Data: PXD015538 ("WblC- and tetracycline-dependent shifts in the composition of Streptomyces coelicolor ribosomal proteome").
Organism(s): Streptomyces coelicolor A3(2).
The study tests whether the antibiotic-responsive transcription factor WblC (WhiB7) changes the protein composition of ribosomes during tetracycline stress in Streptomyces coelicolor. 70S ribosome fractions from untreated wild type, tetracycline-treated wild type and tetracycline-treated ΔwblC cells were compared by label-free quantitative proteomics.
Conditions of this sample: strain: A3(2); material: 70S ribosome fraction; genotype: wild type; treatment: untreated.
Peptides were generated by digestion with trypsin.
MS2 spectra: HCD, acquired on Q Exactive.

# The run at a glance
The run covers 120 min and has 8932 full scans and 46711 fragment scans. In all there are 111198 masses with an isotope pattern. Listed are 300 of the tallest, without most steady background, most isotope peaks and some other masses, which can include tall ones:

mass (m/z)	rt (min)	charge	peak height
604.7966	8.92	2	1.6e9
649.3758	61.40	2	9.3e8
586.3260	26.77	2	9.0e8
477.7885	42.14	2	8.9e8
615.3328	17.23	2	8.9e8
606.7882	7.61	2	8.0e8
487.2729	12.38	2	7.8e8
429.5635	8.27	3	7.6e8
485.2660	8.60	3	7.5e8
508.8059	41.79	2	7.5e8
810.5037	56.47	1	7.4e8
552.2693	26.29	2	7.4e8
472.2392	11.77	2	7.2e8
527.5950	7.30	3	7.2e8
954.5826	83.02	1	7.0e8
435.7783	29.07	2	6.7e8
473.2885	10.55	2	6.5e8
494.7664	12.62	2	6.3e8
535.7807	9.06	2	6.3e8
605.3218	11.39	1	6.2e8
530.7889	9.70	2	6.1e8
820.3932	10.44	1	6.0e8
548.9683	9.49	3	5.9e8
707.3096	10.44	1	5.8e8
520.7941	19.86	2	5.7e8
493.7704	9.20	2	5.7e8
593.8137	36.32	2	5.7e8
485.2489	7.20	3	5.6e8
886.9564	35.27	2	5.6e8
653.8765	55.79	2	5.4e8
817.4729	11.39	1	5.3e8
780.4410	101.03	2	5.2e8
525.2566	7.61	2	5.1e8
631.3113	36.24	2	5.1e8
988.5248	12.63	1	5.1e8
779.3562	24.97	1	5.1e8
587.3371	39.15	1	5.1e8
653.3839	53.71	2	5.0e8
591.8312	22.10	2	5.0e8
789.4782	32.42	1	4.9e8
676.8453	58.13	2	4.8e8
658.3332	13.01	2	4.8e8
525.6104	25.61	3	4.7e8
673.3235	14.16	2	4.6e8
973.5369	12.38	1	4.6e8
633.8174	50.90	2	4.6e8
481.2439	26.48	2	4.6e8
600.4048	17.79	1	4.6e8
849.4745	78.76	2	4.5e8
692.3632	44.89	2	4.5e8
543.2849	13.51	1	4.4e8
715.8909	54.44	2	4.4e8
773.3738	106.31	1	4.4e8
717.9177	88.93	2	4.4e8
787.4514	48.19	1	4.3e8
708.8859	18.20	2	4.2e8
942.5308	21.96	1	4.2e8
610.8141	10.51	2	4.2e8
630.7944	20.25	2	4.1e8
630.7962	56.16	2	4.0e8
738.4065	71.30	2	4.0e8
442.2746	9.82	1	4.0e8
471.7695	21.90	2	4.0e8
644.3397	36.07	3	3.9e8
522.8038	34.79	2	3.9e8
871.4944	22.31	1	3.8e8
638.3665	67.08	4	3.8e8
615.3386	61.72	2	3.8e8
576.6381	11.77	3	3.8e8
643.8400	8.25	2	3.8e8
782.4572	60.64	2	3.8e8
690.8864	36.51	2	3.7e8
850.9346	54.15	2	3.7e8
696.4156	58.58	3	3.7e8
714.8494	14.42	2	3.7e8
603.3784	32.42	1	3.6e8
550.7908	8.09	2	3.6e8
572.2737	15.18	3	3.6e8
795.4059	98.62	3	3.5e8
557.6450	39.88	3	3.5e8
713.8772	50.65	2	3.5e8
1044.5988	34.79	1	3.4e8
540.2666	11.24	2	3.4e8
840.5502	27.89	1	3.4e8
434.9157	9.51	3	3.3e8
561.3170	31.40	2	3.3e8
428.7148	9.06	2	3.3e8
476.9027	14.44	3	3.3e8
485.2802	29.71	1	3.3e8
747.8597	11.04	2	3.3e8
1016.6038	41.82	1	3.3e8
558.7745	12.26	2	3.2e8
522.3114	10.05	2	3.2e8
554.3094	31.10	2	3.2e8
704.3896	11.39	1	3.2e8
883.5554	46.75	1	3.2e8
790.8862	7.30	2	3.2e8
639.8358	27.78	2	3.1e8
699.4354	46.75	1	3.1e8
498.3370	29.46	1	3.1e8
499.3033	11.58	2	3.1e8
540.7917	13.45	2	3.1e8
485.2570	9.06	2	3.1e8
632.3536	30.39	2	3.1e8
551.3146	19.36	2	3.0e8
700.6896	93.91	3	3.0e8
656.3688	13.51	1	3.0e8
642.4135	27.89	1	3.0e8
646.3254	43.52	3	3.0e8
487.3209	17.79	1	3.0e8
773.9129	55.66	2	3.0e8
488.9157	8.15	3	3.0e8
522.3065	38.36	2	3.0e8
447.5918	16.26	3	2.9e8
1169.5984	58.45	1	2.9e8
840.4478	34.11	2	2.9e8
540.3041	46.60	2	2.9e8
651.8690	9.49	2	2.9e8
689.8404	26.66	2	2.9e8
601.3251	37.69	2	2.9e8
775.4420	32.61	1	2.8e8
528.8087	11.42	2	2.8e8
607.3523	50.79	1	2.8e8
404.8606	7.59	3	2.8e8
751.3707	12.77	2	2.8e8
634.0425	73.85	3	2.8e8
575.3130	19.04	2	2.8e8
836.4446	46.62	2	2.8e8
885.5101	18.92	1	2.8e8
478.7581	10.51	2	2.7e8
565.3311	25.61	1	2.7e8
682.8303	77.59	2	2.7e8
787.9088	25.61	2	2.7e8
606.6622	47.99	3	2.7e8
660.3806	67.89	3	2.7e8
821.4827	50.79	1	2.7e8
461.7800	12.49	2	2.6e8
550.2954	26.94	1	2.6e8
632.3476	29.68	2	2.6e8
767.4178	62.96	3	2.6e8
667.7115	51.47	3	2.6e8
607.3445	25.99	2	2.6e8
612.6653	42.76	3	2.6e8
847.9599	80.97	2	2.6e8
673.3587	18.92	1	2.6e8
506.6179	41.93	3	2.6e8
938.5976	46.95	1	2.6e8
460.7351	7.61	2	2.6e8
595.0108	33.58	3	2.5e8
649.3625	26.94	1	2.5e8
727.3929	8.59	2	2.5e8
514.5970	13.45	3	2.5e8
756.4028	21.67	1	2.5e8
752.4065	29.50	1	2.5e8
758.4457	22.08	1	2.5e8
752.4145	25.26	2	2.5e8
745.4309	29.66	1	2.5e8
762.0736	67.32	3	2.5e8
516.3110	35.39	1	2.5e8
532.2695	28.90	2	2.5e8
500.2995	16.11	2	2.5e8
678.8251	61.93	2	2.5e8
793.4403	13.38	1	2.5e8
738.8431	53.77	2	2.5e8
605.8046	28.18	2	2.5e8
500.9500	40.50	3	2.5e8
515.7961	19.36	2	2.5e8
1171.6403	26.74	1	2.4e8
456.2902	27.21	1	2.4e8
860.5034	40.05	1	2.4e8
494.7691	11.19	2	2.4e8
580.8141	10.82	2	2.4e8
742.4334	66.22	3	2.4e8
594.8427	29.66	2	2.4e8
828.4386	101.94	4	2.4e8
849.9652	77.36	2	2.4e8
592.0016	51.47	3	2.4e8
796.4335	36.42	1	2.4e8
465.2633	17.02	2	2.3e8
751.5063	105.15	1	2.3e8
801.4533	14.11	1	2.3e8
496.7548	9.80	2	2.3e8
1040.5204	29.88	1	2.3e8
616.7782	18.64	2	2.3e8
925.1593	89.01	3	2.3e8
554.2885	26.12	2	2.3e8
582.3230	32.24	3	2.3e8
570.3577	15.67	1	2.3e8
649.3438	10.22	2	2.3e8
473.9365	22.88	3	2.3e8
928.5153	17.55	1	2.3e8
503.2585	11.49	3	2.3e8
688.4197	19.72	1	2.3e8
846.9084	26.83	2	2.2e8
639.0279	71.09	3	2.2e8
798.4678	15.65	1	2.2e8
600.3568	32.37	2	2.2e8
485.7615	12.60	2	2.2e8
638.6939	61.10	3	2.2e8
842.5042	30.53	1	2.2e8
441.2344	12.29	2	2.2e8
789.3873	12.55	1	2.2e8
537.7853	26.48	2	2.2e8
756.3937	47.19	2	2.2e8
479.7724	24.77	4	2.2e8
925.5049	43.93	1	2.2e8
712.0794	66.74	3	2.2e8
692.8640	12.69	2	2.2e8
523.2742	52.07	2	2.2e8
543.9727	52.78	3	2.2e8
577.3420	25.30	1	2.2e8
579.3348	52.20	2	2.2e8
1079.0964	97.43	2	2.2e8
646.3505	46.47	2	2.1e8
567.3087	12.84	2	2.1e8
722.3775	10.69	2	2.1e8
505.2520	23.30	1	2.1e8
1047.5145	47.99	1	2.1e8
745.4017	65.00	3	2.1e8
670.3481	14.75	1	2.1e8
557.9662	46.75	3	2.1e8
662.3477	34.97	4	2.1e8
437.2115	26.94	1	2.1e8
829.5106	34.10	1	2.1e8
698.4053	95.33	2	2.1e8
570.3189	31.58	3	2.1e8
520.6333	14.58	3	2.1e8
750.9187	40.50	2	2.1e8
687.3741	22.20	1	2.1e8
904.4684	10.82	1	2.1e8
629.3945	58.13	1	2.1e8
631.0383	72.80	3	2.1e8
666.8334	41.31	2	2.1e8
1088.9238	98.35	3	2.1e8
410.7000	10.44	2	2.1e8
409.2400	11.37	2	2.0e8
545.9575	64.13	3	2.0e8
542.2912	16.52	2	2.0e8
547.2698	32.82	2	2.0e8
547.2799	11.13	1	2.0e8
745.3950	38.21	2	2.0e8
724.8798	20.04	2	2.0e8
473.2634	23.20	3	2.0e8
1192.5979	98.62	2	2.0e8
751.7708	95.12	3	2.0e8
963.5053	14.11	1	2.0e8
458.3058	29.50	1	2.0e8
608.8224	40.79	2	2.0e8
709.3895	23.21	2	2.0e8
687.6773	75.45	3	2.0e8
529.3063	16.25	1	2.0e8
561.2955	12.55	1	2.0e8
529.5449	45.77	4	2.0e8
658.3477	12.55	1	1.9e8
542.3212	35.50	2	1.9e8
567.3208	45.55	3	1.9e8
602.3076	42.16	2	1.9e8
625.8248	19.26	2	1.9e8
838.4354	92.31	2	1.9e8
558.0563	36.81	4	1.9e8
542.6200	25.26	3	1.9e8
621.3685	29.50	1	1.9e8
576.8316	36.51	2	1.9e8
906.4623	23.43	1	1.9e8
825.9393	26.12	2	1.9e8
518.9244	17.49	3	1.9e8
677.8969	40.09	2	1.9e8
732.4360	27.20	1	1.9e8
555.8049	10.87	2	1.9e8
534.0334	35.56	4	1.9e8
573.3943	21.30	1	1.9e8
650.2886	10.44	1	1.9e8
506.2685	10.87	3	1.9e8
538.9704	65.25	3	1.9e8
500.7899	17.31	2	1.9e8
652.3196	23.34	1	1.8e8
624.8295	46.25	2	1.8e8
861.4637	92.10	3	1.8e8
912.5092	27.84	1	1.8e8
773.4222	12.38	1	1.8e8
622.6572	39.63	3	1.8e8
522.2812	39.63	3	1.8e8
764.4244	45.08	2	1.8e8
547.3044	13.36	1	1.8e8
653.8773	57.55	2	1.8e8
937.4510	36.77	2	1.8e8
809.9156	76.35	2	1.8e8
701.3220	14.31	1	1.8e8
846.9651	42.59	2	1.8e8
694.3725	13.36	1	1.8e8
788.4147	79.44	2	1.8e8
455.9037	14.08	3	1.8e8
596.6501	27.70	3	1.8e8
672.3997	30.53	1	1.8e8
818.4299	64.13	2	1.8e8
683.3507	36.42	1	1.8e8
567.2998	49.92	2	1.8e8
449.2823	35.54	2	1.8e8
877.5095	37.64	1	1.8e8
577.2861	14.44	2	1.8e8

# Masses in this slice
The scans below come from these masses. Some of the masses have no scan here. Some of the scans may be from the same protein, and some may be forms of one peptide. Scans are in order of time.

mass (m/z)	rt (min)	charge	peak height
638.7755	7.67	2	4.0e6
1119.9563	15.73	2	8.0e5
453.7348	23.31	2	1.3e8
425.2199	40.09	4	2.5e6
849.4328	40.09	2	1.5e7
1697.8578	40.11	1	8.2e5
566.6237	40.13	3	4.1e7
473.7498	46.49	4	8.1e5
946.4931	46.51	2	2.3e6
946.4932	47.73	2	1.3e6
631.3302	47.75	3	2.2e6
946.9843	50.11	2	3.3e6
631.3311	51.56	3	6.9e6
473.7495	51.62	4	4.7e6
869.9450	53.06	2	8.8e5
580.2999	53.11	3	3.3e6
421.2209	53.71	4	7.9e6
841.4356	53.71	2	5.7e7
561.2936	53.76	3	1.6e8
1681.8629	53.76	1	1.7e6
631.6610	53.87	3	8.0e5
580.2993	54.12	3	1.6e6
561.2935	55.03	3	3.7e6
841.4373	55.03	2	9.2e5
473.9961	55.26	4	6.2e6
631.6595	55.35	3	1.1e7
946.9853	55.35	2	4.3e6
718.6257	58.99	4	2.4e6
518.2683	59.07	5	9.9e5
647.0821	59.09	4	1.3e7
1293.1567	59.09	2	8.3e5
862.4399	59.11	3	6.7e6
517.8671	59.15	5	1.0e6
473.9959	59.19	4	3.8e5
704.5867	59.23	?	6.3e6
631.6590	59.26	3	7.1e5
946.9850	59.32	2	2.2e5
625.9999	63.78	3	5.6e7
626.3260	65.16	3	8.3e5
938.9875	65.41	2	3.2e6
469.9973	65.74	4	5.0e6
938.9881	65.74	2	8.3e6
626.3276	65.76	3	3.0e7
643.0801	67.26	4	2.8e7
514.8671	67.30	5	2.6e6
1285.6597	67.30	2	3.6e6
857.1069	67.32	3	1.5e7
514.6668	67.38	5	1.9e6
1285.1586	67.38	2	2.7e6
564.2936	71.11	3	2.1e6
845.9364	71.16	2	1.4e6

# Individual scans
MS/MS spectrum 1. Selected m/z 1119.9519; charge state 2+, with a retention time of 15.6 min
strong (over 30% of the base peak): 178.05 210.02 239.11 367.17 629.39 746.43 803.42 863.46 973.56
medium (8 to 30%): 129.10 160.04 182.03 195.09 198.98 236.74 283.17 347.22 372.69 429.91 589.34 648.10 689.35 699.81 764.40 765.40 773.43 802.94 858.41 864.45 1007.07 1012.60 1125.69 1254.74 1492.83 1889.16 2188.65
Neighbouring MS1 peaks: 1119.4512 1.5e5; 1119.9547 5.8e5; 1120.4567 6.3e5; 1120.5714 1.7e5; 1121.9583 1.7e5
Candidates: none found

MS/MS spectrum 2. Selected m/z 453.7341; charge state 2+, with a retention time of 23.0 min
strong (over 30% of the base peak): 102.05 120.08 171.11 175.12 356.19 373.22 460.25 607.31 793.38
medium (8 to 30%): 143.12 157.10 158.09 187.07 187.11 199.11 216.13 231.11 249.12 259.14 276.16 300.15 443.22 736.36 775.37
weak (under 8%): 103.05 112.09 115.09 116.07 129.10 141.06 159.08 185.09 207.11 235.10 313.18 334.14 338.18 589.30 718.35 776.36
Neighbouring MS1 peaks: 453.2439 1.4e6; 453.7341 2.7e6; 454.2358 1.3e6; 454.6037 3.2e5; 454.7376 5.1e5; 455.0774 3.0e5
Candidates:
* LGEFSPTR (99%)
From: Small ribosomal subunit protein uS19 (rpsS, Q9L0D6)
Assigned peaks: 793.38 is y7; 607.31 is y5; 120.08 is Imm-F; 460.25 is y4; 171.11 is b2; 373.22 is y3; 175.12 is y1; 356.19 is y3-NH3; 102.05 is Imm-E; 736.36 is y6; 143.12 is a2; 187.07 is internal GE; 259.14 is y2-NH3; 158.09 is y1-NH3; 199.11 is internal PT; 300.15 is b3; 443.22 is y4-NH3; 276.16 is y2; 775.37 is y7-H2O; 157.10 is internal SP-CO; 159.08 is internal GE-CO; 589.30 is y5-H2O; 776.36 is y7-NH3; 718.35 is y6-H2O; 207.11 is internal FS-CO; 334.14 is internal GEF; 112.09 is Imm-R-NH3; 185.09 is internal SP; 235.10 is internal FS

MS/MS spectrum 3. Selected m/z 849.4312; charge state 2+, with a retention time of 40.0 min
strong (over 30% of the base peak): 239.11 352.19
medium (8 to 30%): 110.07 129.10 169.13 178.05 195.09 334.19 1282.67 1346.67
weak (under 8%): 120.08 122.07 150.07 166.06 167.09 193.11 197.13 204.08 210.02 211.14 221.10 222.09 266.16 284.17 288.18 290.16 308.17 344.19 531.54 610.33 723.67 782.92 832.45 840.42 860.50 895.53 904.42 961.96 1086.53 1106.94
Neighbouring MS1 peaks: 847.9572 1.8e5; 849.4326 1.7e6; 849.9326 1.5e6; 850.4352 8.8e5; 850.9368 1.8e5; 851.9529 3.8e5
Candidates:
* THIPVFVTESM[+15.9949]VGHK (90%)
From: Small ribosomal subunit protein uS19 (rpsS, Q9L0D6)
Assigned peaks: 239.11 is b2; 352.19 is b3; 195.09 is internal GH; 1282.67 is y12-CH4SO; 110.07 is Imm-H; 169.13 is internal PV-CO; 1346.67 is y12; 334.19 is b3-H2O; 129.10 is y1-H2O; 167.09 is internal GH-CO; 197.13 is internal PV; 221.10 is b2-H2O; 904.42 is y8; 344.19 is internal PVF; 266.16 is y2-H2O; 610.33 is y6-CH4SO; 840.42 is parent-H2O²⁺; 120.08 is Imm-F; 284.17 is y2

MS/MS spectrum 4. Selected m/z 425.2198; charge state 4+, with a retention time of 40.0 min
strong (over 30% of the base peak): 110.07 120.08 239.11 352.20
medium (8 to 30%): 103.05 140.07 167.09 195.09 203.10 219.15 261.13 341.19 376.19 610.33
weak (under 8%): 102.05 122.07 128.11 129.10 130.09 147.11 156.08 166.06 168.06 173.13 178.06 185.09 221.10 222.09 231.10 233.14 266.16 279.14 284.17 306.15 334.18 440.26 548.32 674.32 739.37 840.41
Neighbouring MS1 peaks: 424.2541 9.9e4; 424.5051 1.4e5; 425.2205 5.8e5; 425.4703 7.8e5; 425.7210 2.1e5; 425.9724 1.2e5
Same neutral mass as scan 3, at another charge and at about the same time. Recurring here: that scan's b2, b3 and y2.
Candidates:
* THIPVFVTESM[+15.9949]VGHK (99%)
From: Small ribosomal subunit protein uS19 (rpsS, Q9L0D6)
Assigned peaks: 120.08 is Imm-F; 239.11 is b2; 110.07 is Imm-H; 352.20 is b3; 195.09 is internal GH; 203.10 is internal TE-CO; 167.09 is internal GH-CO; 610.33 is y6-CH4SO; 341.19 is y3; 674.32 is y6; 284.17 is y2; 231.10 is internal TE; 129.10 is y1-H2O; 548.32 is b5; 840.41 is y8-CH4SO; 266.16 is y2-H2O; 440.26 is y4; 221.10 is b2-H2O; 147.11 is y1; 334.18 is b3-H2O; 102.05 is Imm-E; 130.09 is y1-NH3; 739.37 is y7-CH4SO

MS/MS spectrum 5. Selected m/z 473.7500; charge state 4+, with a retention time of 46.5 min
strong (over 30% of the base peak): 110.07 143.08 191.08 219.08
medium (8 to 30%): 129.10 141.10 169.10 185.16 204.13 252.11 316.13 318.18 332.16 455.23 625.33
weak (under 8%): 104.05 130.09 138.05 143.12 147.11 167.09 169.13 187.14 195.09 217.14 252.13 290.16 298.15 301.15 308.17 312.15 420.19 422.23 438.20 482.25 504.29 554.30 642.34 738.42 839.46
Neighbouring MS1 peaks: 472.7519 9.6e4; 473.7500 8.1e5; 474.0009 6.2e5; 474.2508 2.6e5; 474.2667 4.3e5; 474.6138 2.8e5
Candidates:
* SMIVPAM[+15.9949]LGHTIAVHNGK (99%)
From: Small ribosomal subunit protein uS19 (rpsS, Q9L0D6)
Assigned peaks: 110.07 is Imm-H; 191.08 is a2; 219.08 is b2; 141.10 is internal PA-CO; 169.10 is internal PA; 318.18 is y3; 129.10 is y1-H2O; 455.23 is y4; 625.33 is y6; 252.11 is internal HN; 332.16 is b3; 316.13 is internal PAM[+15.9949]; 204.13 is y2; 301.15 is y3-NH3; 308.17 is internal LGH; 438.20 is y4-NH3; 195.09 is internal GH; 130.09 is y1-NH3; 738.42 is y7; 839.46 is y8; 147.11 is y1; 554.30 is y5; 167.09 is internal GH-CO; 104.05 is Imm-M

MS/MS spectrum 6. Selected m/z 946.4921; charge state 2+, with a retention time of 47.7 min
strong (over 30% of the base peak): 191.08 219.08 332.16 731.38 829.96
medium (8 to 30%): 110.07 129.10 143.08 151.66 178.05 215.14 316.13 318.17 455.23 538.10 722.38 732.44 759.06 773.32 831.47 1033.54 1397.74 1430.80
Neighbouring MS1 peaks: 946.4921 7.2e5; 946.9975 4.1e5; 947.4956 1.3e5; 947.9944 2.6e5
The same neutral mass as scan 5, in a different charge state. The peaks in common include scan 5's b2, b3, y3 and y4.
Candidates:
* SMIVPAM[+15.9949]LGHTIAVHNGK (90%)
From: Small ribosomal subunit protein uS19 (rpsS, Q9L0D6)
Assigned peaks: 219.08 is b2; 332.16 is b3; 191.08 is a2; 731.38 is y14²⁺; 129.10 is y1-H2O; 318.17 is y3; 455.23 is y4; 1397.74 is y14-CH4SO; 722.38 is y14-H2O²⁺; 215.14 is internal TI; 1033.54 is y10; 110.07 is Imm-H

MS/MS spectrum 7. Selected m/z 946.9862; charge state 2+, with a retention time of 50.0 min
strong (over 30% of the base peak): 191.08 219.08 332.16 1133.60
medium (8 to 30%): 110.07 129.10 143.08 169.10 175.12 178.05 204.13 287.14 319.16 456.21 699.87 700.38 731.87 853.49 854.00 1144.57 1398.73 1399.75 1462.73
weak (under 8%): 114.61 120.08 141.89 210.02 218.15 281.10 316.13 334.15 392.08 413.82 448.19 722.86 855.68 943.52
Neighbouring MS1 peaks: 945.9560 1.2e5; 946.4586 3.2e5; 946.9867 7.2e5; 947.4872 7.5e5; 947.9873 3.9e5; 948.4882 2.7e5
Against scan 5, this peptide measures about 0.99 Da heavier. The peaks in common include that scan's b2, b3 and y2. Moved by the same mass: that scan's y3 to 319.16, y4 to 456.21.
Candidates:
* SMIVPAM[+15.9949]LGHTIAVHN[+0.9840]GK (80%)
From: Small ribosomal subunit protein uS19 (rpsS, Q9L0D6), if the peptide is right
Assigned peaks: 219.08 is b2; 332.16 is b3; 191.08 is a2; 110.07 is Imm-H; 1398.73 is y14-CH4SO; 731.87 is y14²⁺; 169.10 is internal PA; 129.10 is y1-H2O; 1462.73 is y14; 456.21 is y4; 319.16 is y3; 699.87 is y14-CH4SO²⁺; 204.13 is y2; 316.13 is internal PAM[+15.9949]; 722.86 is y14-H2O²⁺

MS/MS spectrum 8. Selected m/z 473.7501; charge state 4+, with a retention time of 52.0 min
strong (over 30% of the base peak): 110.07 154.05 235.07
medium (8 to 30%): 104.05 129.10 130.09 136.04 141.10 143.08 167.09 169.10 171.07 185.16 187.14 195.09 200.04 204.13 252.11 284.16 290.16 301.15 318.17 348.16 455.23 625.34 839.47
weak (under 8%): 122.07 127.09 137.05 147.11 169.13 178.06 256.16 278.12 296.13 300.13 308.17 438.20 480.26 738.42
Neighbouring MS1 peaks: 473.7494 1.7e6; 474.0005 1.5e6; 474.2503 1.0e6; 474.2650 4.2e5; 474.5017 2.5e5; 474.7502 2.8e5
Same precursor as scan 5, but 5 min later. A modification may sit on another residue here, which would move the fragments between the two sites. The peaks in common include that scan's y1, y2, y3, y4, y6, y7 and y8.
Candidates:
* SM[+15.9949]IVPAMLGHTIAVHNGK (99%)
From: Small ribosomal subunit protein uS19 (rpsS, Q9L0D6)
Assigned peaks: 110.07 is Imm-H; 235.07 is b2; 169.10 is internal PA; 141.10 is internal PA-CO; 195.09 is internal GH; 129.10 is y1-H2O; 171.07 is b2-CH4SO; 318.17 is y3; 348.16 is b3; 455.23 is y4; 625.34 is y6; 252.11 is internal HN; 167.09 is internal GH-CO; 204.13 is y2; 301.15 is y3-NH3; 104.05 is Imm-M; 130.09 is y1-NH3; 284.16 is b3-CH4SO; 839.47 is y8; 438.20 is y4-NH3; 308.17 is internal LGH; 147.11 is y1; 738.42 is y7; 300.13 is internal PAM; 296.13 is internal GHT; 278.12 is internal GHT-H2O

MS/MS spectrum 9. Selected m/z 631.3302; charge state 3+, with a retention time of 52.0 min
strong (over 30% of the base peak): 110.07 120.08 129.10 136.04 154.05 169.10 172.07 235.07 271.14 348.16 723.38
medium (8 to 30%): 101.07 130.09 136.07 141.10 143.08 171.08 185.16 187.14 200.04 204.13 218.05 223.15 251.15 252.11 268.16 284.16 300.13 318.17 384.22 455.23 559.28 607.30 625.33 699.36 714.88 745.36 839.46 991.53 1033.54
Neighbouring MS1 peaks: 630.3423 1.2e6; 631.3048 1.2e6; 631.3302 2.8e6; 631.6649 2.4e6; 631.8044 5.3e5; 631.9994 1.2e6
Same neutral mass as scan 6, at another charge, but 4 min later. A modification may sit on another residue here, which would move the fragments between the two sites. The peaks in common include scan 6's y3, y4 and y10.
Candidates:
* SM[+15.9949]IVPAMLGHTIAVHNGK (99%)
From: Small ribosomal subunit protein uS19 (rpsS, Q9L0D6)
Assigned peaks: 235.07 is b2; 110.07 is Imm-H; 348.16 is b3; 129.10 is y1-H2O; 723.38 is y14²⁺; 455.23 is y4; 300.13 is internal PAM; 318.17 is y3; 171.08 is b2-CH4SO; 1033.54 is y10; 284.16 is b3-CH4SO; 839.46 is y8; 204.13 is y2; 625.33 is y6; 714.88 is y14-NH3²⁺; 130.09 is y1-NH3; 268.16 is internal VPA

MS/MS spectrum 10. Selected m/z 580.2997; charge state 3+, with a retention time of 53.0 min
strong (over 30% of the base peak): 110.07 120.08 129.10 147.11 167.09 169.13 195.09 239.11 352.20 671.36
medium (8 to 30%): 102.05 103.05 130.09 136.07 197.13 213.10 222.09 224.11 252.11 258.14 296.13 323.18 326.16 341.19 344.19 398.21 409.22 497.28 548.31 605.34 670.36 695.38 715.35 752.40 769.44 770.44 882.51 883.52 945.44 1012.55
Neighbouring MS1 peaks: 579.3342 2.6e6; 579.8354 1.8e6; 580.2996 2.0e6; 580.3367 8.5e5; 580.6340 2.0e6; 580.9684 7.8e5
Compared with scan 4, this peptide measures about 41.03 Da heavier. The peaks in common include scan 4's b2, b3, b5 and y1. Shifted by that mass: scan 4's y6 to 715.35.
Candidates:
* THIPVFVTESMVGH[+57.0215]K (90%)
From: Small ribosomal subunit protein uS19 (rpsS, Q9L0D6)
Assigned peaks: 120.08 is Imm-F; 239.11 is b2; 352.20 is b3; 129.10 is y1-H2O; 110.07 is Imm-H; 147.11 is y1; 169.13 is internal PV-CO; 130.09 is y1-NH3; 252.11 is internal GH[+57.0215]; 197.13 is internal PV; 341.19 is y2; 398.21 is y3; 548.31 is b5; 715.35 is y6; 323.18 is y2-H2O; 945.44 is y8; 344.19 is internal PVF; 224.11 is internal GH[+57.0215]-CO; 102.05 is Imm-E; 695.38 is b6; 497.28 is y4

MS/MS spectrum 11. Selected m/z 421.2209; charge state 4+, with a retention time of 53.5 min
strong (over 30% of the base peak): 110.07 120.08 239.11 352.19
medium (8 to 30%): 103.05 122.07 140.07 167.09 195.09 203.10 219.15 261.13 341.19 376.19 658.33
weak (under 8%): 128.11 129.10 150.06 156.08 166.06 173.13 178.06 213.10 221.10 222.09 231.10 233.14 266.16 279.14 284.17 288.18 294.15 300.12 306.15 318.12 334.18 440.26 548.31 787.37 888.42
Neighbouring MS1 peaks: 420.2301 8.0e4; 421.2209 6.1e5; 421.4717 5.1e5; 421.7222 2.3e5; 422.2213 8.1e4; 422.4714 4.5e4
Compared with scan 10, the neutral mass is about 57.02 Da lighter. Recurring here: scan 10's b2, b3 and b5. Moved by the same mass: that scan's y2 to 284.17, y3 to 341.19, y4 to 440.26, y6 to 658.33, y8 to 888.42.
Candidates:
* THIPVFVTESMVGHK (99%)
From: Small ribosomal subunit protein uS19 (rpsS, Q9L0D6)
Assigned peaks: 120.08 is Imm-F; 110.07 is Imm-H; 239.11 is b2; 352.19 is b3; 195.09 is internal GH; 167.09 is internal GH-CO; 203.10 is internal TE-CO; 341.19 is y3; 658.33 is y6; 231.10 is internal TE; 440.26 is y4; 284.17 is y2; 266.16 is y2-H2O; 888.42 is y8; 548.31 is b5; 129.10 is y1-H2O; 221.10 is b2-H2O; 787.37 is y7; 318.12 is internal TES; 334.18 is b3-H2O; 300.12 is internal TES-H2O; 294.15 is internal VGH

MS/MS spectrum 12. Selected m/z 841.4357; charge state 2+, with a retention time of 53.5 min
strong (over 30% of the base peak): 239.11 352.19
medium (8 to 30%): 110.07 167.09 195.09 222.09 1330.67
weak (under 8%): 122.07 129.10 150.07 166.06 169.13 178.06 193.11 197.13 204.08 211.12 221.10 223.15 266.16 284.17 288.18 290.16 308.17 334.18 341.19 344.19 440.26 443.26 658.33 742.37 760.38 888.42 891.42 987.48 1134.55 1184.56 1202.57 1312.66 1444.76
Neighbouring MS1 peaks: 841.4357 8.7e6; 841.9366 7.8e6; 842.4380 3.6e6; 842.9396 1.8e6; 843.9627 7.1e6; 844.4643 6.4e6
Same neutral mass as scan 11, at another charge and at about the same time. Recurring here: scan 11's b2, b3, y2, y3, y4, y6 and y8.
Candidates:
* THIPVFVTESMVGHK (99%)
From: Small ribosomal subunit protein uS19 (rpsS, Q9L0D6)
Assigned peaks: 239.11 is b2; 352.19 is b3; 195.09 is internal GH; 1330.67 is y12; 110.07 is Imm-H; 167.09 is internal GH-CO; 197.13 is internal PV; 221.10 is b2-H2O; 334.18 is b3-H2O; 169.13 is internal PV-CO; 344.19 is internal PVF; 211.12 is a2; 658.33 is y6; 341.19 is y3; 888.42 is y8; 440.26 is y4; 1134.55 is y10; 443.26 is internal PVFV; 1312.66 is y12-H2O; 129.10 is y1-H2O; 987.48 is y9; 284.17 is y2; 266.16 is y2-H2O

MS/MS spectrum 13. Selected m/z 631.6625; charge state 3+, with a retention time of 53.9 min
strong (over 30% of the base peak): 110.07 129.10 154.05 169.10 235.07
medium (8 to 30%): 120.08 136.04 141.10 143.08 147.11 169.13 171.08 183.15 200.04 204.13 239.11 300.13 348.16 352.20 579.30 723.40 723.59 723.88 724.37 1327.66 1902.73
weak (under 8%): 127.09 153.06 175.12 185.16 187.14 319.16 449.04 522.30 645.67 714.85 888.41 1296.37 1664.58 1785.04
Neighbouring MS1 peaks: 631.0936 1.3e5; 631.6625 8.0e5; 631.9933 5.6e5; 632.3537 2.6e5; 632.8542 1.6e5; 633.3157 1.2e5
Compared with scan 8, the neutral mass is about 0.99 Da heavier. The peaks in common include scan 8's b2, b3, y1 and y2.
Candidates:
* SM[+15.9949]IVPAMLGHTIAVHN[+0.9840]GK (65%)
From: Small ribosomal subunit protein uS19 (rpsS, Q9L0D6), if the peptide is right
Assigned peaks: 235.07 is b2; 110.07 is Imm-H; 129.10 is y1-H2O; 348.16 is b3; 300.13 is internal PAM; 723.88 is y14²⁺; 204.13 is y2; 352.20 is internal HTI; 171.08 is b2-CH4SO; 147.11 is y1; 319.16 is y3

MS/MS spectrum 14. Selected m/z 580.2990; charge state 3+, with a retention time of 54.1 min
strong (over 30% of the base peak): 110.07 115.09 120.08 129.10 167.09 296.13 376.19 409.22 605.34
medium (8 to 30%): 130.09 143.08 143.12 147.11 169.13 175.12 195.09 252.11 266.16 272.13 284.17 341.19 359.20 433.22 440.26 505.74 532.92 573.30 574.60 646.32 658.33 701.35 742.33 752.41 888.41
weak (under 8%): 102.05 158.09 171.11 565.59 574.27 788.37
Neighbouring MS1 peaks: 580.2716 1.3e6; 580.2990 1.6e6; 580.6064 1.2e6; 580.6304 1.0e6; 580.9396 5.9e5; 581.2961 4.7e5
Against scan 12, the neutral mass is about 57.02 Da heavier. Shared peaks include scan 12's y2, y3, y4, y6 and y8. Moved by the same mass: scan 12's b2 to 296.13, b3 to 409.22.
Candidates:
* TH[+57.0215]IPVFVTESMVGHK (55%)
* [+57.0215]-THIPVFVTESMVGHK (20%)
From: Small ribosomal subunit protein uS19 (rpsS, Q9L0D6), if the peptide is right
Assigned peaks for the leading candidate: 296.13 is b2; 120.08 is Imm-F; 409.22 is b3; 110.07 is Imm-H; 129.10 is y1-H2O; 167.09 is internal GH-CO; 605.34 is b5; 195.09 is internal GH; 752.41 is b6; 341.19 is y3; 658.33 is y6; 130.09 is y1-NH3; 888.41 is y8; 147.11 is y1; 284.17 is y2; 440.26 is y4; 266.16 is y2-H2O; 102.05 is Imm-E

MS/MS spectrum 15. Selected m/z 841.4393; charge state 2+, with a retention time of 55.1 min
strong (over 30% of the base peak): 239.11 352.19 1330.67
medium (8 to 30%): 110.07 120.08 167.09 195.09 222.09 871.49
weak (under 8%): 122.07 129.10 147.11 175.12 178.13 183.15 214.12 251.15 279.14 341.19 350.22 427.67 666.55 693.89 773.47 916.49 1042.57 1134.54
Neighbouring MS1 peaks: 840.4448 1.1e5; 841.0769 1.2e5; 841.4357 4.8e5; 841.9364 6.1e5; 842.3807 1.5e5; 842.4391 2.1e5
The same precursor as scan 12, but 2 min later. Recurring here: scan 12's b2, b3, y3, y10 and y12.
Candidates:
* THIPVFVTESMVGHK (90%)
From: Small ribosomal subunit protein uS19 (rpsS, Q9L0D6)
Assigned peaks: 239.11 is b2; 352.19 is b3; 1330.67 is y12; 110.07 is Imm-H; 195.09 is internal GH; 120.08 is Imm-F; 167.09 is internal GH-CO; 251.15 is internal HI; 129.10 is y1-H2O; 341.19 is y3; 1134.54 is y10; 147.11 is y1

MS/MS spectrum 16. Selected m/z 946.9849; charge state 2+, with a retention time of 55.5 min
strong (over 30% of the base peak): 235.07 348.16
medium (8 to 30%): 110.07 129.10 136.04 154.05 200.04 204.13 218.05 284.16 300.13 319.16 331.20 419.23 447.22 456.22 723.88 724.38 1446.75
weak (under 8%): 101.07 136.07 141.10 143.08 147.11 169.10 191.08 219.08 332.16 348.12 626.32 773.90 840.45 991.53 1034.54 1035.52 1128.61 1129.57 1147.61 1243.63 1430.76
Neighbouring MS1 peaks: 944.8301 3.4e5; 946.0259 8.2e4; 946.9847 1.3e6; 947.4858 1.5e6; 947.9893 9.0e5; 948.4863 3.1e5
Compared with scan 8, the neutral mass is about 0.98 Da heavier. Recurring here: scan 8's b2, b3, y1 and y2. Moved by the same mass: scan 8's y3 to 319.16, y4 to 456.22, y6 to 626.32, y8 to 840.45.
Candidates:
* SM[+15.9949]IVPAMLGHTIAVHN[+0.9840]GK (99%)
From: Small ribosomal subunit protein uS19 (rpsS, Q9L0D6)
Assigned peaks: 235.07 is b2; 348.16 is b3; 1446.75 is y14; 284.16 is b3-CH4SO; 204.13 is y2; 419.23 is a4; 456.22 is y4; 300.13 is internal PAM; 724.38 is y14²⁺ 13C; 723.88 is y14²⁺; 129.10 is y1-H2O; 319.16 is y3; 447.22 is b4; 110.07 is Imm-H; 169.10 is internal PA; 626.32 is y6; 1147.61 is y11; 1034.54 is y10; 840.45 is y8; 147.11 is y1; 141.10 is internal PA-CO

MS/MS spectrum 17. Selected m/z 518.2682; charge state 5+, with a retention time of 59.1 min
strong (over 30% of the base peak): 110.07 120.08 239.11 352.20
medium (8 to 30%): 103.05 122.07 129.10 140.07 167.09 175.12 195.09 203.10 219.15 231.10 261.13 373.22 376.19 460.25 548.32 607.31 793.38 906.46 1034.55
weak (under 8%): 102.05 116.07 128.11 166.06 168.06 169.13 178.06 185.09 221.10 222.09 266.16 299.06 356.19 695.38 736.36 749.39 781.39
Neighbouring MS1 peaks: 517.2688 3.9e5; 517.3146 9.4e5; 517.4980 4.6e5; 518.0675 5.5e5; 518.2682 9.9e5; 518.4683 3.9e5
Candidates:
* THIPVFVTESM[+15.9949]VGHKLGEFSPTR via the M+2 peak (99%)
From: Small ribosomal subunit protein uS19 (rpsS, Q9L0D6)
Assigned peaks: 120.08 is Imm-F; 239.11 is b2; 352.20 is b3; 110.07 is Imm-H; 195.09 is internal GH; 906.46 is y8; 793.38 is y7; 203.10 is internal TE-CO; 548.32 is b5; 373.22 is y3; 175.12 is y1; 607.31 is y5; 167.09 is internal GH-CO; 1034.55 is y9; 460.25 is y4; 231.10 is internal TE; 356.19 is y3-NH3; 695.38 is b6; 749.39 is y14-CH4SO²⁺; 185.09 is internal SP; 266.16 is internal HK; 781.39 is y14²⁺; 221.10 is b2-H2O; 736.36 is y6; 102.05 is Imm-E

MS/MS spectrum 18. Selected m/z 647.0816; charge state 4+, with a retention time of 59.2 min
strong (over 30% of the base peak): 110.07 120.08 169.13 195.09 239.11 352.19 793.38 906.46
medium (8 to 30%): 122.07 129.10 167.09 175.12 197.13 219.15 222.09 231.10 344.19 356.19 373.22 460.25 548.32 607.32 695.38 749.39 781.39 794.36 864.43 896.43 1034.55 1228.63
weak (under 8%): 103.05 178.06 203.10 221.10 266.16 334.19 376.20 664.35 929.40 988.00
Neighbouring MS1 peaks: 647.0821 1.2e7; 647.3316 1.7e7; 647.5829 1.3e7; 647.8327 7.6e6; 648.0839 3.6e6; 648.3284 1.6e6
Against scan 4, this peptide measures about 887.45 Da heavier. Shared peaks include that scan's b2, b3 and b5. Moved by the same mass: scan 4's y1 to 1034.55 (y9 here), y3 to 1228.63 (y11 here).
Candidates:
* THIPVFVTESM[+15.9949]VGHKLGEFSPTR (99%)
From: Small ribosomal subunit protein uS19 (rpsS, Q9L0D6)
Assigned peaks: 239.11 is b2; 352.19 is b3; 120.08 is Imm-F; 110.07 is Imm-H; 195.09 is internal GH; 169.13 is internal PV-CO; 793.38 is y7; 906.46 is y8; 197.13 is internal PV; 1034.55 is y9; 695.38 is b6; 548.32 is b5; 167.09 is internal GH-CO; 607.32 is y5; 344.19 is internal PVF; 864.43 is y16-CH4SO²⁺; 373.22 is y3; 175.12 is y1; 460.25 is y4; 1228.63 is y11; 896.43 is y16²⁺; 749.39 is y14-CH4SO²⁺; 781.39 is y14²⁺; 231.10 is internal TE; 356.19 is y3-NH3; 221.10 is b2-H2O; 203.10 is internal TE-CO; 334.19 is b3-H2O; 664.35 is y12²⁺; 266.16 is internal HK

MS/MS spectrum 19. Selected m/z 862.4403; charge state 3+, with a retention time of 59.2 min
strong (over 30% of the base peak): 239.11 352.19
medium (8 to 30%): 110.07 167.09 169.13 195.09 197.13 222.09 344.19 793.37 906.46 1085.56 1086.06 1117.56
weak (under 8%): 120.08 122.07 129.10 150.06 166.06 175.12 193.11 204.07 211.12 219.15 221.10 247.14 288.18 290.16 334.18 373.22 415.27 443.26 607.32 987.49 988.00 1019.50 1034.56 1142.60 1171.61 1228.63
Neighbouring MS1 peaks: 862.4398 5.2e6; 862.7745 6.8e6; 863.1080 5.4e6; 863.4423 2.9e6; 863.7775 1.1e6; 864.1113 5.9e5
Same neutral mass as scan 18, in a different charge state and at about the same time. Shared peaks include scan 18's b3, y1, y3, y5, y7, y8, y9 and y11.
Candidates:
* THIPVFVTESM[+15.9949]VGHKLGEFSPTR (99%)
From: Small ribosomal subunit protein uS19 (rpsS, Q9L0D6)
Assigned peaks: 239.11 is b2; 352.19 is b3; 195.09 is internal GH; 1086.06 is y20-CH4SO²⁺ 13C; 197.13 is internal PV; 169.13 is internal PV-CO; 1117.56 is y20²⁺; 1085.56 is y20-CH4SO²⁺; 344.19 is internal PVF; 110.07 is Imm-H; 167.09 is internal GH-CO; 906.46 is y8; 793.37 is y7; 1228.63 is y11; 334.18 is b3-H2O; 221.10 is b2-H2O; 607.32 is y5; 120.08 is Imm-F; 1034.56 is y9; 175.12 is y1; 211.12 is a2; 219.15 is internal VF-CO; 373.22 is y3; 443.26 is internal PVFV; 1171.61 is y10; 1019.50 is y18²⁺; 247.14 is internal VF

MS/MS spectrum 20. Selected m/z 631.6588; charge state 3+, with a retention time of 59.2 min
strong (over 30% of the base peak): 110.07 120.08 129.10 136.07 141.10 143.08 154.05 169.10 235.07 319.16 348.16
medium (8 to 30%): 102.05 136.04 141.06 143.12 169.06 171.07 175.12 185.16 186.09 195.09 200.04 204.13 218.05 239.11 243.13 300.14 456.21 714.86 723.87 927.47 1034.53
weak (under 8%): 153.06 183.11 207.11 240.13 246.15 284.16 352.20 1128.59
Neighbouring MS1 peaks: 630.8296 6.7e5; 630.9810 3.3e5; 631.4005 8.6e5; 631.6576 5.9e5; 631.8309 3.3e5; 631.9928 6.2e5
The same neutral mass as scan 16, at another charge, but 4 min later. Recurring here: that scan's b2, b3, y2, y3, y4, y10 and y14²⁺.
Candidates:
* SM[+15.9949]IVPAMLGHTIAVHN[+0.9840]GK (90%)
From: Small ribosomal subunit protein uS19 (rpsS, Q9L0D6)
Assigned peaks: 235.07 is b2; 129.10 is y1-H2O; 110.07 is Imm-H; 319.16 is y3; 348.16 is b3; 204.13 is y2; 723.87 is y14²⁺; 171.07 is b2-CH4SO; 300.14 is internal PAM; 1034.53 is y10; 456.21 is y4; 714.86 is y14-H2O²⁺; 352.20 is internal HTI; 284.16 is b3-CH4SO

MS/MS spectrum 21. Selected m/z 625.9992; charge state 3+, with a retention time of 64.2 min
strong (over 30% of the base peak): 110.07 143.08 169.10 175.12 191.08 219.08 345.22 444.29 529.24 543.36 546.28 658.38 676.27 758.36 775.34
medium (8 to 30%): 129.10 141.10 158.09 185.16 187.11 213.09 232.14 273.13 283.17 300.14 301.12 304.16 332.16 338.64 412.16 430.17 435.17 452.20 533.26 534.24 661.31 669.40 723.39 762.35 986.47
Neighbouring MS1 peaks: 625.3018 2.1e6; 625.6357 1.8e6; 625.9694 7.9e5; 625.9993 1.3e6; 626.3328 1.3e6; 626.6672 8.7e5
Against scan 9, this peptide measures about 15.99 Da lighter. Shared peaks include scan 9's y14²⁺. Moved by the same mass: scan 9's b2 to 219.08, b3 to 332.16.
Candidates:
* SMIVPAMLGHTIAVHNGK (60%)
From: Small ribosomal subunit protein uS19 (rpsS, Q9L0D6), if the peptide is right
Assigned peaks: 110.07 is Imm-H; 219.08 is b2; 191.08 is a2; 332.16 is b3; 129.10 is y1-H2O; 723.39 is y14²⁺; 187.11 is y2-NH3

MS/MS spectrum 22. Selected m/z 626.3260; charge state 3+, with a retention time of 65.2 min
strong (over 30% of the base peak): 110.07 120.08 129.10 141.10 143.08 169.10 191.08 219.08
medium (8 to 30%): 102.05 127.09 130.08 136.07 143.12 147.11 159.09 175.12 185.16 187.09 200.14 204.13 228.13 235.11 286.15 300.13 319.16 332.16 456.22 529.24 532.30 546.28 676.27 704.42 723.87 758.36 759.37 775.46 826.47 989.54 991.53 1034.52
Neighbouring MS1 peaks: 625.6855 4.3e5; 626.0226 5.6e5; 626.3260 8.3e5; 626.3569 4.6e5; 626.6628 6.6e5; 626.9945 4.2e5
Against scan 20, the neutral mass is about 16.00 Da lighter. Recurring here: that scan's y2, y3, y4, y10 and y14²⁺. Moved by the same mass: that scan's b2 to 219.08, b3 to 332.16.
Candidates:
* SMIVPAMLGHTIAVHN[+0.9840]GK (90%)
From: Small ribosomal subunit protein uS19 (rpsS, Q9L0D6)
Assigned peaks: 129.10 is y1-H2O; 219.08 is b2; 191.08 is a2; 110.07 is Imm-H; 723.87 is y14²⁺; 300.13 is internal PAM; 332.16 is b3; 456.22 is y4; 204.13 is y2; 1034.52 is y10; 130.08 is y1-NH3; 147.11 is y1; 319.16 is y3

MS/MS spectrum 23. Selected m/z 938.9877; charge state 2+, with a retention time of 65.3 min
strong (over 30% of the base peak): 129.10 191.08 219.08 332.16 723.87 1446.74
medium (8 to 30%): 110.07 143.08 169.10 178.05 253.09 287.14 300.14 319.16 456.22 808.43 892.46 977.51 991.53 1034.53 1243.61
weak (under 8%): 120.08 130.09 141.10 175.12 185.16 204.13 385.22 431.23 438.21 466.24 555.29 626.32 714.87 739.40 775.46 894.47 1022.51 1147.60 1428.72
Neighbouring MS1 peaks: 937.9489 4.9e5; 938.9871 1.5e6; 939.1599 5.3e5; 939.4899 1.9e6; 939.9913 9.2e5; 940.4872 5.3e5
Same neutral mass as scan 22, in a different charge state and at about the same time. Recurring here: that scan's b2, b3, y2, y3, y4, y10 and y14²⁺.
Candidates:
* SMIVPAMLGHTIAVHN[+0.9840]GK (99%)
From: Small ribosomal subunit protein uS19 (rpsS, Q9L0D6)
Assigned peaks: 219.08 is b2; 332.16 is b3; 191.08 is a2; 1446.74 is y14; 723.87 is y14²⁺; 129.10 is y1-H2O; 456.22 is y4; 300.14 is internal PAM; 1034.53 is y10; 319.16 is y3; 110.07 is Imm-H; 169.10 is internal PA; 253.09 is internal HN[+0.9840]; 977.51 is y9; 204.13 is y2; 739.40 is y7; 1147.60 is y11; 626.32 is y6; 431.23 is b4; 141.10 is internal PA-CO; 555.29 is y5; 438.21 is y4-H2O; 1428.72 is y14-H2O; 714.87 is y14-H2O²⁺; 130.09 is y1-NH3

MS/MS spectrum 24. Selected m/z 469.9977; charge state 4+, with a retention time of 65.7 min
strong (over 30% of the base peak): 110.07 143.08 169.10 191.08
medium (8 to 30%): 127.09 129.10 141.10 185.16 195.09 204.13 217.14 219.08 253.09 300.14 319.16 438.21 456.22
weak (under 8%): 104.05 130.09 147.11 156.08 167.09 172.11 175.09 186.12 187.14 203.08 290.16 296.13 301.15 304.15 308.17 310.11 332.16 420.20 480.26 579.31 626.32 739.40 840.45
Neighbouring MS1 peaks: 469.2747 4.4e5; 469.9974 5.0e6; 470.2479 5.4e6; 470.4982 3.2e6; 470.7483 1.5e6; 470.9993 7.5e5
Same neutral mass as scan 23, in a different charge state and at about the same time. The peaks in common include scan 23's b2, b3, y2, y3, y4, y6 and y7.
Candidates:
* SMIVPAMLGHTIAVHN[+0.9840]GK (99%)
From: Small ribosomal subunit protein uS19 (rpsS, Q9L0D6)
Assigned peaks: 110.07 is Imm-H; 191.08 is a2; 169.10 is internal PA; 219.08 is b2; 141.10 is internal PA-CO; 204.13 is y2; 319.16 is y3; 129.10 is y1-H2O; 456.22 is y4; 195.09 is internal GH; 300.14 is internal PAM; 438.21 is y4-H2O; 253.09 is internal HN[+0.9840]; 626.32 is y6; 104.05 is Imm-M; 167.09 is internal GH-CO; 332.16 is b3; 130.09 is y1-NH3; 308.17 is internal LGH; 147.11 is y1; 301.15 is y3-H2O; 175.09 is internal AM-CO; 840.45 is y8; 480.26 is y9-H2O²⁺; 739.40 is y7; 186.12 is y2-H2O; 310.11 is internal HN[+0.9840]G; 296.13 is internal GHT; 203.08 is internal AM

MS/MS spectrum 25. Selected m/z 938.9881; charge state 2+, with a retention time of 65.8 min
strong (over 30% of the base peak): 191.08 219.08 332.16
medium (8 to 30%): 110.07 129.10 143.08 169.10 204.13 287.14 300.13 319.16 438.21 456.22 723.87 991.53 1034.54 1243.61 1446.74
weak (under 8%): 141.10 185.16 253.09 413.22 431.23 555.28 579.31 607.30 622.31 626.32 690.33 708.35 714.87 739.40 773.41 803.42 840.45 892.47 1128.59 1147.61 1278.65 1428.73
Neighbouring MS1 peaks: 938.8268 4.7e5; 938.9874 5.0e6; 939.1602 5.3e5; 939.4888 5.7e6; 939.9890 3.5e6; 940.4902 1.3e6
The same neutral mass as scan 24, at another charge and at about the same time. The peaks in common include scan 24's b2, b3, y2, y3, y4, y6, y7 and y8.
Candidates:
* SMIVPAMLGHTIAVHN[+0.9840]GK (99%)
From: Small ribosomal subunit protein uS19 (rpsS, Q9L0D6)
Assigned peaks: 219.08 is b2; 332.16 is b3; 191.08 is a2; 723.87 is y14²⁺; 1446.74 is y14; 319.16 is y3; 169.10 is internal PA; 110.07 is Imm-H; 456.22 is y4; 300.13 is internal PAM; 204.13 is y2; 129.10 is y1-H2O; 1034.54 is y10; 438.21 is y4-H2O; 431.23 is b4; 1147.61 is y11; 714.87 is y14-H2O²⁺; 1428.73 is y14-H2O; 626.32 is y6; 555.28 is y5; 607.30 is internal PAMLGH; 773.41 is y15²⁺; 840.45 is y8; 1278.65 is y12; 141.10 is internal PA-CO; 413.22 is b4-H2O; 253.09 is internal HN[+0.9840]; 739.40 is y7

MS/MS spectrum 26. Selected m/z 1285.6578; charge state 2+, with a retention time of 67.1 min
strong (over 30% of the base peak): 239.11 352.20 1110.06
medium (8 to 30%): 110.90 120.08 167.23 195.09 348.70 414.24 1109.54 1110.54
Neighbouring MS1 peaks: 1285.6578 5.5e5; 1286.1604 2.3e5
Candidates:
* THIPVFVTESMVGHKLGEFSPTR via the M+1 peak (60%)
From: Small ribosomal subunit protein uS19 (rpsS, Q9L0D6), if the peptide is right
Assigned peaks: 239.11 is b2; 352.20 is b3; 195.09 is internal GH; 120.08 is Imm-F

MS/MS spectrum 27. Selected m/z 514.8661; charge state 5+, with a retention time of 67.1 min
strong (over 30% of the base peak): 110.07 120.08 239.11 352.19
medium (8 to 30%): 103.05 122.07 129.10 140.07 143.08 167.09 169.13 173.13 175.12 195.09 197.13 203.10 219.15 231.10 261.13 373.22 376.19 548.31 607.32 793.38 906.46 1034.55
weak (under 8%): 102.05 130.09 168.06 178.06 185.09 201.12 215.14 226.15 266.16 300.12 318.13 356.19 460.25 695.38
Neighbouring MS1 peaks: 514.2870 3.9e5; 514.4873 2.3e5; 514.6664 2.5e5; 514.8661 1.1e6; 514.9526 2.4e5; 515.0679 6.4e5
Candidates:
* THIPVFVTESMVGHKLGEFSPTR via the M+1 peak (99%)
From: Small ribosomal subunit protein uS19 (rpsS, Q9L0D6)
Assigned peaks: 120.08 is Imm-F; 352.19 is b3; 239.11 is b2; 110.07 is Imm-H; 195.09 is internal GH; 906.46 is y8; 793.38 is y7; 203.10 is internal TE-CO; 197.13 is internal PV; 1034.55 is y9; 167.09 is internal GH-CO; 373.22 is y3; 548.31 is b5; 175.12 is y1; 173.13 is internal VT-CO; 231.10 is internal TE; 169.13 is internal PV-CO; 607.32 is y5; 695.38 is b6; 460.25 is y4; 356.19 is y3-NH3; 266.16 is internal HK; 318.13 is internal TES; 102.05 is Imm-E; 201.12 is internal VT; 300.12 is internal TES-H2O; 185.09 is internal SP

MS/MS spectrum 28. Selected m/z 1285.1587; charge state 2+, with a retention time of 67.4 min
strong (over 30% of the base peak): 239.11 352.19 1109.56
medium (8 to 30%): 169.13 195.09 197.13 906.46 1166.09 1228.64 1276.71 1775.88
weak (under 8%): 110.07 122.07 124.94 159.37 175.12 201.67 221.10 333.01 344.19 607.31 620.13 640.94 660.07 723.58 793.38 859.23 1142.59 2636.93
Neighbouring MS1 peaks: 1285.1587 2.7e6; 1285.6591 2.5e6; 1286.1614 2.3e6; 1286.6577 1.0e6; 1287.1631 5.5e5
Against scan 18, this peptide measures about 15.99 Da lighter. Recurring here: scan 18's b2, b3, y1, y5, y7, y8 and y11.
Candidates:
* THIPVFVTESMVGHKLGEFSPTR (90%)
From: Small ribosomal subunit protein uS19 (rpsS, Q9L0D6)
Assigned peaks: 239.11 is b2; 352.19 is b3; 1109.56 is y20²⁺; 1775.88 is y16; 197.13 is internal PV; 906.46 is y8; 1166.09 is y21²⁺; 1228.64 is y11; 169.13 is internal PV-CO; 195.09 is internal GH; 793.38 is y7; 221.10 is b2-H2O; 344.19 is internal PVF; 110.07 is Imm-H; 607.31 is y5; 175.12 is y1

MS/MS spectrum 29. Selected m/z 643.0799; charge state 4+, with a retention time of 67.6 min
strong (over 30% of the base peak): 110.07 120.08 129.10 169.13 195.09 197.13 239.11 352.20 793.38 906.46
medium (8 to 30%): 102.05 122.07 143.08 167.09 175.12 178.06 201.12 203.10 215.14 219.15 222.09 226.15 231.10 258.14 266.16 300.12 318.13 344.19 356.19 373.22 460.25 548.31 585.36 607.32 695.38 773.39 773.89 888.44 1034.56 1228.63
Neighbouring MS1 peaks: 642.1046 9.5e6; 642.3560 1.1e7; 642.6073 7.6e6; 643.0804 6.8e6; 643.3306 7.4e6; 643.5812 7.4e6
The same neutral mass as scan 28, in a different charge state and at about the same time. Shared peaks include that scan's b2, b3, y1, y5, y7, y8 and y11.
Candidates:
* THIPVFVTESMVGHKLGEFSPTR (99%)
From: Small ribosomal subunit protein uS19 (rpsS, Q9L0D6)
Assigned peaks: 239.11 is b2; 352.20 is b3; 120.08 is Imm-F; 110.07 is Imm-H; 906.46 is y8; 195.09 is internal GH; 793.38 is y7; 197.13 is internal PV; 169.13 is internal PV-CO; 1034.56 is y9; 695.38 is b6; 167.09 is internal GH-CO; 548.31 is b5; 607.32 is y5; 1228.63 is y11; 344.19 is internal PVF; 888.44 is y16²⁺; 773.89 is y14²⁺ 13C; 175.12 is y1; 773.39 is y14²⁺; 102.05 is Imm-E; 203.10 is internal TE-CO; 373.22 is y3; 300.12 is internal TES-H2O; 231.10 is internal TE; 266.16 is internal HK; 356.19 is y3-NH3; 460.25 is y4; 201.12 is internal VT; 318.13 is internal TES

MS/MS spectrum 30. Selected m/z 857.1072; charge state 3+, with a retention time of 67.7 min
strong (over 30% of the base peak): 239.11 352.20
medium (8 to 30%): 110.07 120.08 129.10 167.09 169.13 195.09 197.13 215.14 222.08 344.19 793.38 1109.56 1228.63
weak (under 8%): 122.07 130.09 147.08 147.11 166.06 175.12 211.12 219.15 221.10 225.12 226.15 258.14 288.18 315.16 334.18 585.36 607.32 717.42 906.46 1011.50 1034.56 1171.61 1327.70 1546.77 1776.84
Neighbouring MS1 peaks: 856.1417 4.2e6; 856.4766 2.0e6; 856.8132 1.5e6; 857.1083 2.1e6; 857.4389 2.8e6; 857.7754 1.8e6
Same neutral mass as scan 28, in a different charge state and at about the same time. Shared peaks include scan 28's b2, b3, y1, y5, y7, y8, y11 and y20²⁺.
Candidates:
* THIPVFVTESMVGHKLGEFSPTR (99%)
From: Small ribosomal subunit protein uS19 (rpsS, Q9L0D6)
Assigned peaks: 239.11 is b2; 352.20 is b3; 197.13 is internal PV; 195.09 is internal GH; 1109.56 is y20²⁺; 169.13 is internal PV-CO; 110.07 is Imm-H; 344.19 is internal PVF; 120.08 is Imm-F; 1228.63 is y11; 167.09 is internal GH-CO; 793.38 is y7; 607.32 is y5; 1034.56 is y9; 1011.50 is y18²⁺; 221.10 is b2-H2O; 906.46 is y8; 1171.61 is y10; 334.18 is b3-H2O; 211.12 is a2; 1327.70 is y12; 175.12 is y1

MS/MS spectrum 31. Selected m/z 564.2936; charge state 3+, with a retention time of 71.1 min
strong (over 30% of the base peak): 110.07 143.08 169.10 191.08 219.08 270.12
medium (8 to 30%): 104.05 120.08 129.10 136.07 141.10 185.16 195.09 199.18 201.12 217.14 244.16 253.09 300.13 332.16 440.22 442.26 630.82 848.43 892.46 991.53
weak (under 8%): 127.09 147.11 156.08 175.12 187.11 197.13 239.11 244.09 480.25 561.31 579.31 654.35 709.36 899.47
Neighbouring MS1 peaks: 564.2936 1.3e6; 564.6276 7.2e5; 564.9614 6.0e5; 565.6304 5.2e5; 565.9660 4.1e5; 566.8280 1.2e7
Relative to scan 22, the neutral mass is about 186.10 Da lighter. The peaks in common include scan 22's b2 and b3. Shifted by that mass, divided by the ion's charge: that scan's y4 to 270.12 (y2 here), y10 to 848.43 (y8 here), y14²⁺ to 630.82 (y12²⁺ here).
Candidates:
* SMIVPAMLGHTIAVHN (90%)
From: Small ribosomal subunit protein uS19 (rpsS, Q9L0D6)
Assigned peaks: 110.07 is Imm-H; 191.08 is a2; 219.08 is b2; 169.10 is internal PA; 270.12 is y2; 141.10 is internal PA-CO; 300.13 is internal PAM; 332.16 is b3; 253.09 is y2-NH3; 195.09 is internal GH; 848.43 is y8; 630.82 is y12²⁺; 104.05 is Imm-M; 440.22 is y4; 197.13 is internal VP; 239.11 is internal HT; 654.35 is y6

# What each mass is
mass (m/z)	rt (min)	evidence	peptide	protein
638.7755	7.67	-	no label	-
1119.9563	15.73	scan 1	no label	-
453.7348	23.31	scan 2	LGEFSPTR	rpsS
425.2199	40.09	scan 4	THIPVFVTESM[+15.9949]VGHK	rpsS
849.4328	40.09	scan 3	THIPVFVTESM[+15.9949]VGHK	rpsS
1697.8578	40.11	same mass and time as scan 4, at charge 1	THIPVFVTESM[+15.9949]VGHK	rpsS
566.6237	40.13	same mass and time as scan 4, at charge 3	THIPVFVTESM[+15.9949]VGHK	rpsS
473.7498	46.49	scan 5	SMIVPAM[+15.9949]LGHTIAVHNGK	rpsS
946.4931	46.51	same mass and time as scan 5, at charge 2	SMIVPAM[+15.9949]LGHTIAVHNGK	rpsS
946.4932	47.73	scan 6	SMIVPAM[+15.9949]LGHTIAVHNGK	rpsS
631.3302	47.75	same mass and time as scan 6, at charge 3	SMIVPAM[+15.9949]LGHTIAVHNGK	rpsS
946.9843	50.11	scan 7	SMIVPAM[+15.9949]LGHTIAVHN[+0.9840]GK (uncertain)	rpsS, if the peptide is right
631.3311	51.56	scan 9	SM[+15.9949]IVPAMLGHTIAVHNGK	rpsS
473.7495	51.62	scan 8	SM[+15.9949]IVPAMLGHTIAVHNGK	rpsS
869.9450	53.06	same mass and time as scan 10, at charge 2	THIPVFVTESMVGH[+57.0215]K	rpsS
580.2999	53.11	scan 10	THIPVFVTESMVGH[+57.0215]K	rpsS
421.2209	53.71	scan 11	THIPVFVTESMVGHK	rpsS
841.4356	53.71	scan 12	THIPVFVTESMVGHK	rpsS
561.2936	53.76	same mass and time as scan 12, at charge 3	THIPVFVTESMVGHK	rpsS
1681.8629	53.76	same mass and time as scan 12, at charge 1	THIPVFVTESMVGHK	rpsS
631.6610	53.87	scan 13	SM[+15.9949]IVPAMLGHTIAVHN[+0.9840]GK (uncertain)	rpsS, if the peptide is right
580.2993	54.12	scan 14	TH[+57.0215]IPVFVTESMVGHK (uncertain)	rpsS, if the peptide is right
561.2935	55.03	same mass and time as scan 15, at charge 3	THIPVFVTESMVGHK	rpsS
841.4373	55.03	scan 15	THIPVFVTESMVGHK	rpsS
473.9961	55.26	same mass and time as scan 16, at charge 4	SM[+15.9949]IVPAMLGHTIAVHN[+0.9840]GK	rpsS
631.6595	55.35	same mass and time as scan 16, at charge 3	SM[+15.9949]IVPAMLGHTIAVHN[+0.9840]GK	rpsS
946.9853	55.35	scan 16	SM[+15.9949]IVPAMLGHTIAVHN[+0.9840]GK	rpsS
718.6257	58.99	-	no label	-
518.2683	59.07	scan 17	THIPVFVTESM[+15.9949]VGHKLGEFSPTR via the M+2 peak	rpsS
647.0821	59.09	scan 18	THIPVFVTESM[+15.9949]VGHKLGEFSPTR	rpsS
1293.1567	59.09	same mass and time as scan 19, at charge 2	THIPVFVTESM[+15.9949]VGHKLGEFSPTR	rpsS
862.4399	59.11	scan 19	THIPVFVTESM[+15.9949]VGHKLGEFSPTR	rpsS
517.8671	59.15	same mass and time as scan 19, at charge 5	THIPVFVTESM[+15.9949]VGHKLGEFSPTR	rpsS
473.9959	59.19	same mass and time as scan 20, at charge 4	SM[+15.9949]IVPAMLGHTIAVHN[+0.9840]GK	rpsS
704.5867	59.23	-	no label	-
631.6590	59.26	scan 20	SM[+15.9949]IVPAMLGHTIAVHN[+0.9840]GK	rpsS
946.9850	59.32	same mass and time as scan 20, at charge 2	SM[+15.9949]IVPAMLGHTIAVHN[+0.9840]GK	rpsS
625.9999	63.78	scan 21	SMIVPAMLGHTIAVHNGK (uncertain)	rpsS, if the peptide is right
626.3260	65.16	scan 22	SMIVPAMLGHTIAVHN[+0.9840]GK	rpsS
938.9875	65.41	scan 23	SMIVPAMLGHTIAVHN[+0.9840]GK	rpsS
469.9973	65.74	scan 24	SMIVPAMLGHTIAVHN[+0.9840]GK	rpsS
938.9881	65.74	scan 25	SMIVPAMLGHTIAVHN[+0.9840]GK	rpsS
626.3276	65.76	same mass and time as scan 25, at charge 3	SMIVPAMLGHTIAVHN[+0.9840]GK	rpsS
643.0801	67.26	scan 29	THIPVFVTESMVGHKLGEFSPTR	rpsS
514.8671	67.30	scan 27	THIPVFVTESMVGHKLGEFSPTR via the M+1 peak	rpsS
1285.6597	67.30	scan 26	THIPVFVTESMVGHKLGEFSPTR via the M+1 peak (uncertain)	rpsS, if the peptide is right
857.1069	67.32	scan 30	THIPVFVTESMVGHKLGEFSPTR	rpsS
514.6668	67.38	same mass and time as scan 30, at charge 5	THIPVFVTESMVGHKLGEFSPTR	rpsS
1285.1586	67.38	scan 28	THIPVFVTESMVGHKLGEFSPTR	rpsS
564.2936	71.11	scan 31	SMIVPAMLGHTIAVHN	rpsS
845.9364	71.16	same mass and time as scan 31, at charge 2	SMIVPAMLGHTIAVHN	rpsS

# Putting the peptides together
- Scans 2, 3, 4, 5, 6, 8, 9, 10, 11, 12, 15, 16, 17, 18, 19, 20, 22, 23, 24, 25, 27, 28, 29, 30 and 31: 5 peptides of Small ribosomal subunit protein uS19 (rpsS, Q9L0D6). These scans cover residues 38-78 of its 93 residues. Scans 7, 13, 14, 21 and 26 may belong here too.